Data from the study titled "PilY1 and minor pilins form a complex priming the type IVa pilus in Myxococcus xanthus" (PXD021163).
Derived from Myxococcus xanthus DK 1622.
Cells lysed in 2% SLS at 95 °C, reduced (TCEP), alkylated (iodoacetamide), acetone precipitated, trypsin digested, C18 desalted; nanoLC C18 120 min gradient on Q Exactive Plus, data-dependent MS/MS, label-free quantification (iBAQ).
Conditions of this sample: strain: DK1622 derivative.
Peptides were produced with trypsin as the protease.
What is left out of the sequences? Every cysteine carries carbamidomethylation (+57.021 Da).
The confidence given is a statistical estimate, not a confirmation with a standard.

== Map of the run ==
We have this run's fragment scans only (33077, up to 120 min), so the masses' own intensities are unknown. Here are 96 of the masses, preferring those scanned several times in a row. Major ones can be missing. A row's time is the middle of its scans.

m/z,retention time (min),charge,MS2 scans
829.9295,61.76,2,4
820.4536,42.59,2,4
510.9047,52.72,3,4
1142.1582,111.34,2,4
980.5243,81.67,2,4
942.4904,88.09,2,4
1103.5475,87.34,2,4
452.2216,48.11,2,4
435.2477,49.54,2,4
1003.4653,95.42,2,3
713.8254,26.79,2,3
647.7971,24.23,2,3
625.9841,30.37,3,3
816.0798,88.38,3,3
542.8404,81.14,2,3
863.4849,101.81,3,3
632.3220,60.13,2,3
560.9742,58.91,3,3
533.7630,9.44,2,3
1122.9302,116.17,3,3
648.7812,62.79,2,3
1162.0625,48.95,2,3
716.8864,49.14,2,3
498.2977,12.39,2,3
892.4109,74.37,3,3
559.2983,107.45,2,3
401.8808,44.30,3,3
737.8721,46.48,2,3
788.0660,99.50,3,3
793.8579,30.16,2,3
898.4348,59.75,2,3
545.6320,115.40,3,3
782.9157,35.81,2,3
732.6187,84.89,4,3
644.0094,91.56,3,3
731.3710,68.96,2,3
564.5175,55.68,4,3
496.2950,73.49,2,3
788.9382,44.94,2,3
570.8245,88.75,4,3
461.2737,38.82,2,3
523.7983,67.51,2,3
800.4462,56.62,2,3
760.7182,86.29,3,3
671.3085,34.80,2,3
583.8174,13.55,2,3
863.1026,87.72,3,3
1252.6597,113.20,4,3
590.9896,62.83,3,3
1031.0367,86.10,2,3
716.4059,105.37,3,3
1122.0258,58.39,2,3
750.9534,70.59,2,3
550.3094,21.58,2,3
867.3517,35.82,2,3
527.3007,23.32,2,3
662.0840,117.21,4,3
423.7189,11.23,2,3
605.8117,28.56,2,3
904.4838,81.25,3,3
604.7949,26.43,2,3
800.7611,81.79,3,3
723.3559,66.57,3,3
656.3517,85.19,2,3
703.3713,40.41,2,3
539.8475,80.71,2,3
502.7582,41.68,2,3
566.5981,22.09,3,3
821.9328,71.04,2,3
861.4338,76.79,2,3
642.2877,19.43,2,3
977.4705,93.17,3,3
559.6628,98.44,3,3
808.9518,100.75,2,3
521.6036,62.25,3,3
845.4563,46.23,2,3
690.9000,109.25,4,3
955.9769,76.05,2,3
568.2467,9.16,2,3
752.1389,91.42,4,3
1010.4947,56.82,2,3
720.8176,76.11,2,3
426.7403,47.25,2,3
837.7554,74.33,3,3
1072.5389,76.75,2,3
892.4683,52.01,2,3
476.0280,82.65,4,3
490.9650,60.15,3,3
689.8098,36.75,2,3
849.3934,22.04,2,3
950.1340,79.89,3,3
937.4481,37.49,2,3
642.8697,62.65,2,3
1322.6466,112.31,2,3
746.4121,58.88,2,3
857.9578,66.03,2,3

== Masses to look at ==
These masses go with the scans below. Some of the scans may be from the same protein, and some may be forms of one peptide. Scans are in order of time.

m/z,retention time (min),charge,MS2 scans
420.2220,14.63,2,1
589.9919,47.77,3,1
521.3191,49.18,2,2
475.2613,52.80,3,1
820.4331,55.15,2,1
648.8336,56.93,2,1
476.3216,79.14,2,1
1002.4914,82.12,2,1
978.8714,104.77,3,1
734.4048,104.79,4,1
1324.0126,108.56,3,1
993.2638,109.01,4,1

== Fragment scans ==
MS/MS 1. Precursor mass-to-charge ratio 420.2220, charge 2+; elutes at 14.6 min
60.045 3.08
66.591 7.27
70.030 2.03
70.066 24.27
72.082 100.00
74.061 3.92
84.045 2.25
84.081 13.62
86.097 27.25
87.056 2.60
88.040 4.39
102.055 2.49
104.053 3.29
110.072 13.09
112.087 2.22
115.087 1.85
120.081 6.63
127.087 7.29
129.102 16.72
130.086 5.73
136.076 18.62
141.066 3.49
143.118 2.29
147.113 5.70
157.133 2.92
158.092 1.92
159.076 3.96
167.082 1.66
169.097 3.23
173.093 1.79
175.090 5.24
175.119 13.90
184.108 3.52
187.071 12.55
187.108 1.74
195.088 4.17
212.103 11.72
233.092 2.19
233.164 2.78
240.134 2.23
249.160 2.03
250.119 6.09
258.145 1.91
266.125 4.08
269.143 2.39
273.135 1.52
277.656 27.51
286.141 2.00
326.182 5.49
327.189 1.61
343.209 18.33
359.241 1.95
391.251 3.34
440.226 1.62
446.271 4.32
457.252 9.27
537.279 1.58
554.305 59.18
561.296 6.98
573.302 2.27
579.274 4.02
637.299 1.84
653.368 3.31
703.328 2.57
Ranking:
  ADVPNPAR	0.99
From: Uncharacterized protein (MXAN_1360, Q1DCK6)
Ion assignments: 70.07 = immonium P, 72.08 = immonium V, 87.06 = immonium N, 88.04 = immonium D, 112.09 = immonium R-NH3, 158.09 = y1-NH3+, 159.08 = a2+, 169.10 = int. PA, 175.12 = y1+, 184.11 = int. PN-CO, 187.07 = b2+, 212.10 = int. PN, 258.15 = a3+, 269.14 = y5-NH3++, 277.66 = y5++, 286.14 = b3+, 326.18 = y3-NH3+, 327.19 = y6++, 343.21 = y3+, 440.23 = y4-NH3+, 457.25 = y4+, 537.28 = y5-NH3+, 554.31 = y5+, 653.37 = y6+

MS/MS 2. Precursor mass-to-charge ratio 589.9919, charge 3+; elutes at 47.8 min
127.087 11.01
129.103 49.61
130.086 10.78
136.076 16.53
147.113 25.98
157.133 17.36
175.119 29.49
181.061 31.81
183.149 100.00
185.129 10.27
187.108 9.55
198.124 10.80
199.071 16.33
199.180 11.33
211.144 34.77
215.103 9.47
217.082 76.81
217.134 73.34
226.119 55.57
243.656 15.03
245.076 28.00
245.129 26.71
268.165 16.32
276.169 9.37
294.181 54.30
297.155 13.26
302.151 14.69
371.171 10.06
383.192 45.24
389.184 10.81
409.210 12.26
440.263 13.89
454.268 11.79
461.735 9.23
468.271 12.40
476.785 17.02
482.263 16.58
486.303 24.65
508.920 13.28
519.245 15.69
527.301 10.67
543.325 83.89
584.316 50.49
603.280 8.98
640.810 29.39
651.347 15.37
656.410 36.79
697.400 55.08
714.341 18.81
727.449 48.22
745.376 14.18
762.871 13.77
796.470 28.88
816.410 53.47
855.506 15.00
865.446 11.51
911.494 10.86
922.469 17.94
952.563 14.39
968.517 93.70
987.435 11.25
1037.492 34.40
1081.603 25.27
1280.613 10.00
Ranking:
  KIDASTEAPQALGPLTR	0.99
From: Uncharacterized protein (MXAN_1360, Q1DCK6)
Ion assignments: 175.12 = y1+, 243.66 = y4++, 268.17 = int. LGP, 276.17 = y2+, 297.16 = int. APQ, 468.27 = y9-NH3++, 476.79 = y9++, 486.30 = y4+, 543.33 = y5+, 584.32 = p-NH3+++, 656.41 = y6+, 727.45 = y7+, 745.38 = b7+, 816.41 = b8+, 855.51 = y8+, 952.56 = y9+

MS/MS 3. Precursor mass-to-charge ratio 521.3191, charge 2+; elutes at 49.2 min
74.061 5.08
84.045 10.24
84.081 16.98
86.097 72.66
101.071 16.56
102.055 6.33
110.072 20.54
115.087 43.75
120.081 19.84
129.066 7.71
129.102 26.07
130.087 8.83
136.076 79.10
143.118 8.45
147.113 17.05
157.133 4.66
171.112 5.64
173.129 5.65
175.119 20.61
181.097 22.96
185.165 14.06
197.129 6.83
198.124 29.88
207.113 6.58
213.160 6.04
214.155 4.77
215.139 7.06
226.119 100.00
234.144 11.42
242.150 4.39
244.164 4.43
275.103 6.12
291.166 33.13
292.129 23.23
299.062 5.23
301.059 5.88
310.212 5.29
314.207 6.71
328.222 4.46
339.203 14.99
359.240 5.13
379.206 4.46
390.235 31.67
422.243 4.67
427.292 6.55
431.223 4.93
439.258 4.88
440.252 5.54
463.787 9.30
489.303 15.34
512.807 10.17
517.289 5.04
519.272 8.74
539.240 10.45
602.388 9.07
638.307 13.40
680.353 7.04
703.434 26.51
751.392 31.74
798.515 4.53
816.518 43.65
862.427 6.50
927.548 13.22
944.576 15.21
Ranking:
  PQLTLVVGSK	0.99
From: Glutathione S-transferase domain protein (MXAN_0874, Q1DDY8)
Ion assignments: 74.06 = immonium T, 84.05 = immonium Q-NH3, 84.08 = immonium K-NH3, 86.10 = immonium L/I, 101.07 = immonium Q, 129.10 = y1-H2O+, 130.09 = y1-NH3+, 147.11 = y1+, 185.17 = int. LV-CO, 197.13 = int. LT-H2O, 198.12 = a2+, 213.16 = int. LV, 214.16 = int. QL-CO, 215.14 = int. LT, 226.12 = b2+, 234.14 = y2+, 242.15 = int. QL, 291.17 = y3+, 310.21 = int. LTL-H2O, 314.21 = int. TLV, 328.22 = int. LTL, 339.20 = b3+, 390.24 = y4+, 422.24 = b4-H2O+, 427.29 = int. LTLV, 440.25 = b4+, 463.79 = y9-H2O++, 489.30 = y5+, 512.81 = p-NH3++, 602.39 = y6+, 703.43 = y7+, 798.52 = y8-H2O+, 816.52 = y8+, 927.55 = y9-NH3+, 944.58 = y9+

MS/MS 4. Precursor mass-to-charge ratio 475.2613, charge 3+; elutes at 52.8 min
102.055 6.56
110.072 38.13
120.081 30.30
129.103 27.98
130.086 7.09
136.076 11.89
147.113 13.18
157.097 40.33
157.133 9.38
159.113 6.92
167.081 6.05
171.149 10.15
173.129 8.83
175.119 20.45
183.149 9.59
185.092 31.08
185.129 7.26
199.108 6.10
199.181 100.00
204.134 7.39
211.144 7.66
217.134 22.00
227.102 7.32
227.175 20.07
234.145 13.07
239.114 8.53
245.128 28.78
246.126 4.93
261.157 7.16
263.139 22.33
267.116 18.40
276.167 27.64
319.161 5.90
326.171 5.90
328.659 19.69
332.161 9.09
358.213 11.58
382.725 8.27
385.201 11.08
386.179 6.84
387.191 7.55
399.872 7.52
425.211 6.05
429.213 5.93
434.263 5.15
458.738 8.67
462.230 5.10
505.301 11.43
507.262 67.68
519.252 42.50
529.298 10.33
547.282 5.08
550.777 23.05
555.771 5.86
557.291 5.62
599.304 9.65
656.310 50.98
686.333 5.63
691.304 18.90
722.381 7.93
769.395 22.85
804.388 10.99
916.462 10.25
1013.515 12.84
Ranking:
  LIPSPFLHGGETR	0.99
From: Hydrolase, alpha/beta fold family (MXAN_0220, Q1DFS1)
Ion assignments: 102.06 = immonium E, 110.07 = immonium H, 120.08 = immonium F, 157.10 = int. PS-CO, 167.08 = int. PS-H2O, 175.12 = y1+, 183.15 = int. IP-CO, 185.09 = int. PS, 199.18 = a2+, 211.14 = int. IP, 217.13 = int. PF-CO, 227.18 = b2+, 245.13 = int. PF, 276.17 = y2+, 328.66 = y6++, 332.16 = int. SPF, 358.21 = int. PFL, 385.20 = y7++, 399.87 = y11+++, 429.21 = int. PSPF, 458.74 = y8++, 462.23 = y4+, 507.26 = y9++, 519.25 = y5+, 550.78 = y10++, 599.30 = y11++, 656.31 = y6+, 769.40 = y7+, 916.46 = y8+, 1013.52 = y9+

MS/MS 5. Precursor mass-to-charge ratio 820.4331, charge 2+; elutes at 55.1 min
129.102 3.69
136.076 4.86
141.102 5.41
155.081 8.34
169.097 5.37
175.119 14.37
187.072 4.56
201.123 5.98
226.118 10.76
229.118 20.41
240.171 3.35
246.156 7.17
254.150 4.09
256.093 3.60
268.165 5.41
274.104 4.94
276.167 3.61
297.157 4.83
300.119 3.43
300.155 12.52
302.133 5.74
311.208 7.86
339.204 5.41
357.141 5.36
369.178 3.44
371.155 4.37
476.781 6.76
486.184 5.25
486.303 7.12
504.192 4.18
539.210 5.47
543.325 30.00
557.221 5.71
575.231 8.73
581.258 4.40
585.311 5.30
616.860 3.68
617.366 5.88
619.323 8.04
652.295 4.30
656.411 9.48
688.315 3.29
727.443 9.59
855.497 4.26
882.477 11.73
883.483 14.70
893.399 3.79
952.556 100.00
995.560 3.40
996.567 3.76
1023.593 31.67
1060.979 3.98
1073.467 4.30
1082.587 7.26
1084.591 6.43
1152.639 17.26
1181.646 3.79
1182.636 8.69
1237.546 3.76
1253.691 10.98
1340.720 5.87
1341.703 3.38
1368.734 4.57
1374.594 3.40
Against scan 2, this peptide measures about 128.10 Da lighter. Recurring here: that scan's y2+, y4+, y5+, y6+, y7+, y8+, y9+ and y9++. Moved by the same mass: scan 2's b8+ to 688.32 (b7+ here).
Ranking:
  IDASTEAPQALGPLTR	0.99
From: Uncharacterized protein (MXAN_1360, Q1DCK6)
Ion assignments: 141.10 = int. AP-CO, 155.08 = int. GP, 169.10 = int. AP, 175.12 = y1+, 187.07 = int. DA, 201.12 = a2+, 226.12 = int. PQ, 229.12 = b2+, 256.09 = int. DAS-H2O, 268.17 = int. LGP, 274.10 = int. DAS, 276.17 = y2+, 297.16 = int. APQ, 300.16 = b3+, 302.13 = int. TEA, 339.20 = int. ALGP, 369.18 = b4-H2O+, 476.78 = y9++, 486.30 = y4+, 543.33 = y5+, 656.41 = y6+, 688.32 = b7+, 727.44 = y7+, 855.50 = y8+, 952.56 = y9+, 1023.59 = y10+, 1152.64 = y11+, 1253.69 = y12+, 1340.72 = y13+

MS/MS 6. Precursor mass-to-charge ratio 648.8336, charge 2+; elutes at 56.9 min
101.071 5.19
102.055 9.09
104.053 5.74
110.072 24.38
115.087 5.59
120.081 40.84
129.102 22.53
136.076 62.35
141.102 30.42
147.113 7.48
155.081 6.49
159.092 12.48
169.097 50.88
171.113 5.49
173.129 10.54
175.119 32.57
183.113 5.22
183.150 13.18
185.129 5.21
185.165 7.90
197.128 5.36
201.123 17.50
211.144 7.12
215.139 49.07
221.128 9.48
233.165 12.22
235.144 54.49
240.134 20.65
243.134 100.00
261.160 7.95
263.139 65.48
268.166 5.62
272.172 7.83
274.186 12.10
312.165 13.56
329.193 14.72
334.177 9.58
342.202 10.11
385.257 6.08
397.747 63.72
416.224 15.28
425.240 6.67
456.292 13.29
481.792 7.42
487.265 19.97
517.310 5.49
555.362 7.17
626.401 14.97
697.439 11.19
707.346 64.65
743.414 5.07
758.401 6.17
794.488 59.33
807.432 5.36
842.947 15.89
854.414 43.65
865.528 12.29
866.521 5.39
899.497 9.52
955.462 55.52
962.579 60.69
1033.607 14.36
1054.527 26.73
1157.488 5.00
Ranking:
  LEVTFGYASPGR	0.99
From: Uncharacterized protein (MXAN_1360, Q1DCK6)
Ion assignments: 102.06 = immonium E, 120.08 = immonium F, 136.08 = immonium Y, 155.08 = int. PG, 173.13 = int. VT-CO, 175.12 = y1+, 183.11 = int. VT-H2O, 201.12 = int. VT, 215.14 = a2+, 243.13 = b2+, 312.17 = y3-NH3+, 329.19 = y3+, 342.20 = b3+, 416.22 = y4+, 425.24 = b4-H2O+, 487.27 = y5+, 707.35 = y7+, 854.41 = y8+, 955.46 = y9+, 1054.53 = y10+
Likely interfering peptide: VYAPAPAAVALPR/2 at m/z 648.38, with 263.14 = b2+, 272.17 = y2+, 334.18 = b3+, 385.26 = y3+, 456.29 = y4+, 555.36 = y5+, 626.40 = y6+, 697.44 = y7+, 794.49 = y8+, 865.53 = y9+, 962.58 = y10+

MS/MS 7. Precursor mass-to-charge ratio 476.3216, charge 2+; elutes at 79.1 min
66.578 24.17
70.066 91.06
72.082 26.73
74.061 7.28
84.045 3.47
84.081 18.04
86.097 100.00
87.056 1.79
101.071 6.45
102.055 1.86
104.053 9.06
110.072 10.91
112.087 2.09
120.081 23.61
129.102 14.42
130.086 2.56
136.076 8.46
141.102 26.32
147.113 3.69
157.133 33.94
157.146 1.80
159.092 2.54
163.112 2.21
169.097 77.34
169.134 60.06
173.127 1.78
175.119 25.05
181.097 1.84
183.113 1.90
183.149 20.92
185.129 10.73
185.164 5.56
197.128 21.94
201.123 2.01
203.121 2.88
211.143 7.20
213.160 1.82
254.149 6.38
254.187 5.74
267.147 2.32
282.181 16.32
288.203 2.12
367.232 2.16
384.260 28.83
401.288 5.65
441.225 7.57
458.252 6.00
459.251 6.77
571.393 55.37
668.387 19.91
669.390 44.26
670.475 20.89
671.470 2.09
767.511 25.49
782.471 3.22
Ranking:
  ALPVGLILR	0.99
From: Serine/threonine kinase family protein (MXAN_0552, Q1DEV2)
Ion assignments: 70.07 = immonium P, 72.08 = immonium V, 86.10 = immonium L/I, 112.09 = immonium R-NH3, 157.13 = a2+, 169.13 = int. PV-CO, 175.12 = y1+, 183.15 = int. LP-CO, 185.13 = b2+, 197.13 = int. PV, 211.14 = int. LP, 254.15 = int. PVG, 254.19 = a3+, 282.18 = b3+, 288.20 = y2+, 367.23 = int. LPVG, 384.26 = y7++, 401.29 = y3+, 571.39 = y5+, 767.51 = y7+

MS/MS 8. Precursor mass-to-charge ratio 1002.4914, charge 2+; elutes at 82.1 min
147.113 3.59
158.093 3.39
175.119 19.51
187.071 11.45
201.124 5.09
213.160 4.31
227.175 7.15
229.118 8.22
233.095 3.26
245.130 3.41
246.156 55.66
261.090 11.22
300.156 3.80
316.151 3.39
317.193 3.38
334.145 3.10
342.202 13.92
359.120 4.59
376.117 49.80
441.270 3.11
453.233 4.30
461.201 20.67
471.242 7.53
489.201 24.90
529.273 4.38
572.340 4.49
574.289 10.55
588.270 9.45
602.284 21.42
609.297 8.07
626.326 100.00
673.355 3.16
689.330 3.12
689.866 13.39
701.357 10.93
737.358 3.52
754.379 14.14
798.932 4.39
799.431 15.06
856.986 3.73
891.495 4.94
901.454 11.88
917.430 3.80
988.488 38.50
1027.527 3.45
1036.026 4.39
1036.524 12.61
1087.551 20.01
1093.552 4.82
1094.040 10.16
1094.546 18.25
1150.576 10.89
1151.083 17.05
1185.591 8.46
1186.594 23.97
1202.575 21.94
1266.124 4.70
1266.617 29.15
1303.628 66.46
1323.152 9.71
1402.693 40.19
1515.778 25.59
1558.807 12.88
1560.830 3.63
Ranking:
  MEDILVTDVSFQPPADAR	0.99
From: Uncharacterized protein (MXAN_1360, Q1DCK6)
Ion assignments: 158.09 = y1-NH3+, 175.12 = y1+, 187.07 = int. AD, 201.12 = int. VT, 213.16 = int. LV, 227.18 = int. IL, 229.12 = int. DI, 233.10 = a2+, 246.16 = y2+, 261.09 = b2+, 316.15 = int. VTD, 342.20 = int. DIL, 376.12 = b3+, 441.27 = int. DILV, 471.24 = int. EDIL, 489.20 = b4+, 529.27 = y5+, 574.29 = a5+, 602.28 = b5+, 609.30 = y6-NH3+, 626.33 = y6+, 673.36 = a6+, 701.36 = b6+, 737.36 = y7-NH3+, 754.38 = y7+, 901.45 = y8+, 917.43 = b8+, 988.49 = y9+, 1087.55 = y10+, 1202.58 = y11+, 1303.63 = y12+, 1402.69 = y13+, 1515.78 = y14+

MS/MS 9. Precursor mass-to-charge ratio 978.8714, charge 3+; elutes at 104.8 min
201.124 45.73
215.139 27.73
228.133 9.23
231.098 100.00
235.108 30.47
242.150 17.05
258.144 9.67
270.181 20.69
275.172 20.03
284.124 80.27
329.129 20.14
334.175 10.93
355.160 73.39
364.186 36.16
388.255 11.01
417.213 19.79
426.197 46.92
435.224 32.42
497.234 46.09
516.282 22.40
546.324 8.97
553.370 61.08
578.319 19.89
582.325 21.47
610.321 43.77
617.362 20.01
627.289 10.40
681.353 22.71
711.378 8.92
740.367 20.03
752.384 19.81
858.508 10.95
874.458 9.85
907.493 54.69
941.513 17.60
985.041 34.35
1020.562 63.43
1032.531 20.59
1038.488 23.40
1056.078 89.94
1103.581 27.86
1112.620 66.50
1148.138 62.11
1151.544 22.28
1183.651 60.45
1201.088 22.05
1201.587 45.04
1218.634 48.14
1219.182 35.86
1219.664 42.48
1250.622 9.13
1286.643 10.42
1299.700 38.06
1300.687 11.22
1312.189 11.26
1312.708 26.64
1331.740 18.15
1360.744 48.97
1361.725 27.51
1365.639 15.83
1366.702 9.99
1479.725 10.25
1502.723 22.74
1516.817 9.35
Ranking:
  LTPGEAAALAASAELLRPATGDALQSALQK	0.99
From: Uncharacterized protein (MXAN_1360, Q1DCK6)
Ion assignments: 215.14 = b2+, 258.14 = y2-NH3+, 275.17 = y2+, 284.12 = int. PGE, 355.16 = int. PGEA, 388.26 = y3+, 426.20 = int. PGEAA, 497.23 = int. PGEAAA, 546.32 = y5+, 711.38 = b8+, 858.51 = y8+, 907.49 = y28+++, 941.51 = y18++, 985.04 = y19++, 1020.56 = y20++, 1056.08 = y21++, 1112.62 = y22++, 1148.14 = y23++, 1183.65 = y24++, 1219.18 = y25++, 1299.70 = y13+, 1312.19 = y27++, 1360.74 = y28++, 1366.70 = b15+
Likely interfering peptide: TVYAVVNLSDLEQHFDAGATADVETLR/3 at m/z 978.83, with 201.12 = b2+, 364.19 = b3+, 435.22 = b4+, 617.36 = y5+, 1032.53 = y10+, 1502.72 = y14+

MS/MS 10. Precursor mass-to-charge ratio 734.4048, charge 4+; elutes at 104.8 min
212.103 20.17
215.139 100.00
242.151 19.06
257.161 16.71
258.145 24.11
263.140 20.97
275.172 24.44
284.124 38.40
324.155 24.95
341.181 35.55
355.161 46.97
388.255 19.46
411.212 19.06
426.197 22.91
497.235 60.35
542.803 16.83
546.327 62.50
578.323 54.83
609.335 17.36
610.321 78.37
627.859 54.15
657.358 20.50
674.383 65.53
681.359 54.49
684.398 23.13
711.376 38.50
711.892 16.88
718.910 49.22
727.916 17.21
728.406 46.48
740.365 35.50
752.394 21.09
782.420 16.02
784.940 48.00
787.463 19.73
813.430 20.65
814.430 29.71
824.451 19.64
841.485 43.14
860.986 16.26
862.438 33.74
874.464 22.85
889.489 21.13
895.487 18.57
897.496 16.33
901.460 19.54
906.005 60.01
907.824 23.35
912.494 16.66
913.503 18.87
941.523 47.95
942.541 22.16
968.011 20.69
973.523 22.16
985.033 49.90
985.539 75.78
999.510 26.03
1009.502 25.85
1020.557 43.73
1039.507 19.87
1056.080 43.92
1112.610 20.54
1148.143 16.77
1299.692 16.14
Same neutral mass as scan 9, in a different charge state and at about the same time. Shared peaks include scan 9's y5+, y13+, y18++, y19++, y20++, y21++, y22++ and y23++.
Ranking:
  LTPGEAAALAASAELLRPATGDALQSALQK	0.99
From: Uncharacterized protein (MXAN_1360, Q1DCK6)
Ion assignments: 215.14 = b2+, 242.15 = int. LQ, 257.16 = y2-H2O+, 258.15 = y2-NH3+, 275.17 = y2+, 284.12 = int. PGE, 355.16 = int. PGEA, 388.26 = y3+, 426.20 = int. PGEAA, 497.24 = int. PGEAAA, 546.33 = y5+, 657.36 = y6-NH3+, 674.38 = y6+, 711.38 = b8+, 728.41 = y14++, 784.94 = y15++, 787.46 = y7+, 824.45 = b9+, 841.49 = y16++, 895.49 = b10+, 897.50 = y17-NH3++, 906.01 = y17++, 941.52 = y18++, 973.52 = y9+, 985.03 = y19++, 985.54 = y19++ 13C, 1020.56 = y20++, 1056.08 = y21++, 1112.61 = y22++, 1148.14 = y23++, 1299.69 = y13+

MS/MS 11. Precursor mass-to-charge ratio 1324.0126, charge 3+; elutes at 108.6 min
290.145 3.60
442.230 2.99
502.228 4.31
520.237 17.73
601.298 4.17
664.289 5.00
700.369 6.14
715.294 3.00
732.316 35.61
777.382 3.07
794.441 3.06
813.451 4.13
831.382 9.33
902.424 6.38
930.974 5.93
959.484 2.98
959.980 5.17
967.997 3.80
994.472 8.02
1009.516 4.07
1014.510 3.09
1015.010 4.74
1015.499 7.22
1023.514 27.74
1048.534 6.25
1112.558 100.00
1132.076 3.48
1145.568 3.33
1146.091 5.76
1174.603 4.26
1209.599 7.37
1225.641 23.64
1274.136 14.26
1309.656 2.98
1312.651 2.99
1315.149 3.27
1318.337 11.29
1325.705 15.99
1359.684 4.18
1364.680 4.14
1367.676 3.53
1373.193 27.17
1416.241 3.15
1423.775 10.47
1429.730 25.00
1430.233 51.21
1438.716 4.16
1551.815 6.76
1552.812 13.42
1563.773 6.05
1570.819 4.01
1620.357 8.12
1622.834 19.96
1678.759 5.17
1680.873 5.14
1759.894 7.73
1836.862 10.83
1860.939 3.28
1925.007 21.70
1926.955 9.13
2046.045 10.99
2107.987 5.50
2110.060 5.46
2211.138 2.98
Ranking:
  NYSSWSLRPYLALAHTGQPFQEVVIPLAVPDTEDR	0.99
From: Glutathione S-transferase domain protein (MXAN_0874, Q1DDY8)
Ion assignments: 290.15 = y2+, 502.23 = y4-H2O+, 520.24 = y4+, 601.30 = int. PFQEV, 700.37 = int. PFQEVV, 715.29 = y6-NH3+, 732.32 = y6+, 831.38 = y7+, 902.42 = y8+, 930.97 = b16++, 959.48 = b17++, 959.98 = b17++ 13C, 994.47 = b8+, 1014.51 = b18-H2O++, 1015.01 = b18-NH3++, 1015.50 = y9+, 1023.51 = b18++, 1112.56 = y10+, 1145.57 = b20++, 1174.60 = y21++, 1209.60 = b21++, 1225.64 = y11+, 1274.14 = b22++, 1315.15 = b23-NH3++, 1318.34 = p-NH3+++, 1364.68 = b24-NH3++, 1367.68 = b11+, 1373.19 = b24++, 1423.78 = y13+, 1429.73 = b25++, 1430.23 = b25++ 13C, 1438.72 = b12+, 1551.82 = b13+, 1552.81 = y14+, 1622.83 = b14+, 1680.87 = y15+, 1759.89 = b15+, 1860.94 = b16+, 1925.01 = y17+, 2046.05 = b18+, 2110.06 = y19+, 2211.14 = y20+

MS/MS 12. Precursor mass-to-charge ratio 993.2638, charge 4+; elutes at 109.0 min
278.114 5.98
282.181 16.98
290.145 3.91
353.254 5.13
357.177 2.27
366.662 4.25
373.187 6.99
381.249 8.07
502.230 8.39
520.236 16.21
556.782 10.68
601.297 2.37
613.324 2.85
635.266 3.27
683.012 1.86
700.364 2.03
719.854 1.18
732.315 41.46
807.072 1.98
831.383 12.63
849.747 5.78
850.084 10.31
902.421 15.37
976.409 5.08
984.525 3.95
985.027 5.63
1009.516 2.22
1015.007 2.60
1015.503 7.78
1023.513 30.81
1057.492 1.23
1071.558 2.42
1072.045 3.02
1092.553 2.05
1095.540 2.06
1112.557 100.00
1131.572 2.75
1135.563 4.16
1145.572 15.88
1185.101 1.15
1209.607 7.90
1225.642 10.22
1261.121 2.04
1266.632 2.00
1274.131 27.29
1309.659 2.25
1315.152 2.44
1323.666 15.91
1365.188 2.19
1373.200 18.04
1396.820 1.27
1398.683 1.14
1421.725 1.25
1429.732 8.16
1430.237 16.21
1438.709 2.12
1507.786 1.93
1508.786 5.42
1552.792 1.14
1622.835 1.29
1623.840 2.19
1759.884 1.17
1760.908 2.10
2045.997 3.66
The same neutral mass as scan 11, at another charge and at about the same time. Shared peaks include scan 11's y2+, y4+, y6+, y7+, y8+, y9+, y10+ and y11+.
Ranking:
  NYSSWSLRPYLALAHTGQPFQEVVIPLAVPDTEDR	0.99
From: Glutathione S-transferase domain protein (MXAN_0874, Q1DDY8)
Ion assignments: 278.11 = b2+, 282.18 = int. PLA, 290.15 = y2+, 357.18 = int. QEV, 366.66 = y6++, 373.19 = int. QPF, 381.25 = int. PLAV, 502.23 = y4-H2O+, 520.24 = y4+, 556.78 = y10++, 601.30 = int. PFQEV, 613.32 = y11++, 635.27 = y5+, 700.36 = int. PFQEVV, 719.85 = b12++, 732.32 = y6+, 807.07 = y22+++, 831.38 = y7+, 849.75 = b22+++, 850.08 = b22+++ 13C, 902.42 = y8+, 1015.01 = b18-NH3++, 1015.50 = y9+, 1023.51 = b18++, 1072.05 = b19++, 1095.54 = y10-NH3+, 1112.56 = y10+, 1145.57 = b20++, 1209.61 = b21++, 1225.64 = y11+, 1274.13 = b22++, 1315.15 = b23-NH3++, 1323.67 = b23++, 1373.20 = b24++, 1429.73 = b25++, 1430.24 = b25++ 13C, 1438.71 = b12+, 1622.84 = b14+, 1623.84 = b14+ 13C, 1759.88 = b15+, 2046.00 = b18+

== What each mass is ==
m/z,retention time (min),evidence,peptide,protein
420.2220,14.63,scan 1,ADVPNPAR,Uncharacterized protein (Q1DCK6)
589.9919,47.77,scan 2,KIDASTEAPQALGPLTR,Uncharacterized protein (Q1DCK6)
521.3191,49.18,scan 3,PQLTLVVGSK,Glutathione S-transferase domain protein (Q1DDY8)
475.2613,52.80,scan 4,LIPSPFLHGGETR,"Hydrolase, alpha/beta fold family (Q1DFS1)"
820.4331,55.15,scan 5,IDASTEAPQALGPLTR,Uncharacterized protein (Q1DCK6)
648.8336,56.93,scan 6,LEVTFGYASPGR,Uncharacterized protein (Q1DCK6)
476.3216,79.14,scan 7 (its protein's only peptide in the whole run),ALPVGLILR,Serine/threonine kinase family protein (Q1DEV2) (rests on one peptide)
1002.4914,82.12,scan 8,MEDILVTDVSFQPPADAR,Uncharacterized protein (Q1DCK6)
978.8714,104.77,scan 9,LTPGEAAALAASAELLRPATGDALQSALQK,Uncharacterized protein (Q1DCK6)
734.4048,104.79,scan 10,LTPGEAAALAASAELLRPATGDALQSALQK,Uncharacterized protein (Q1DCK6)
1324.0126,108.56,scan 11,NYSSWSLRPYLALAHTGQPFQEVVIPLAVPDTEDR,Glutathione S-transferase domain protein (Q1DDY8)
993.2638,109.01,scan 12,NYSSWSLRPYLALAHTGQPFQEVVIPLAVPDTEDR,Glutathione S-transferase domain protein (Q1DDY8)

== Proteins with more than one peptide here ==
- Scans 1, 2, 5, 6, 8, 9 and 10: 6 peptides of Uncharacterized protein (MXAN_1360, Q1DCK6). These scans cover residues 84-113, 132-148, 154-165 and 204-229 of its 309 residues.
- Scans 3, 11 and 12: 2 peptides of Glutathione S-transferase domain protein (MXAN_0874, Q1DDY8). These scans cover residues 2-46 of its 215 residues.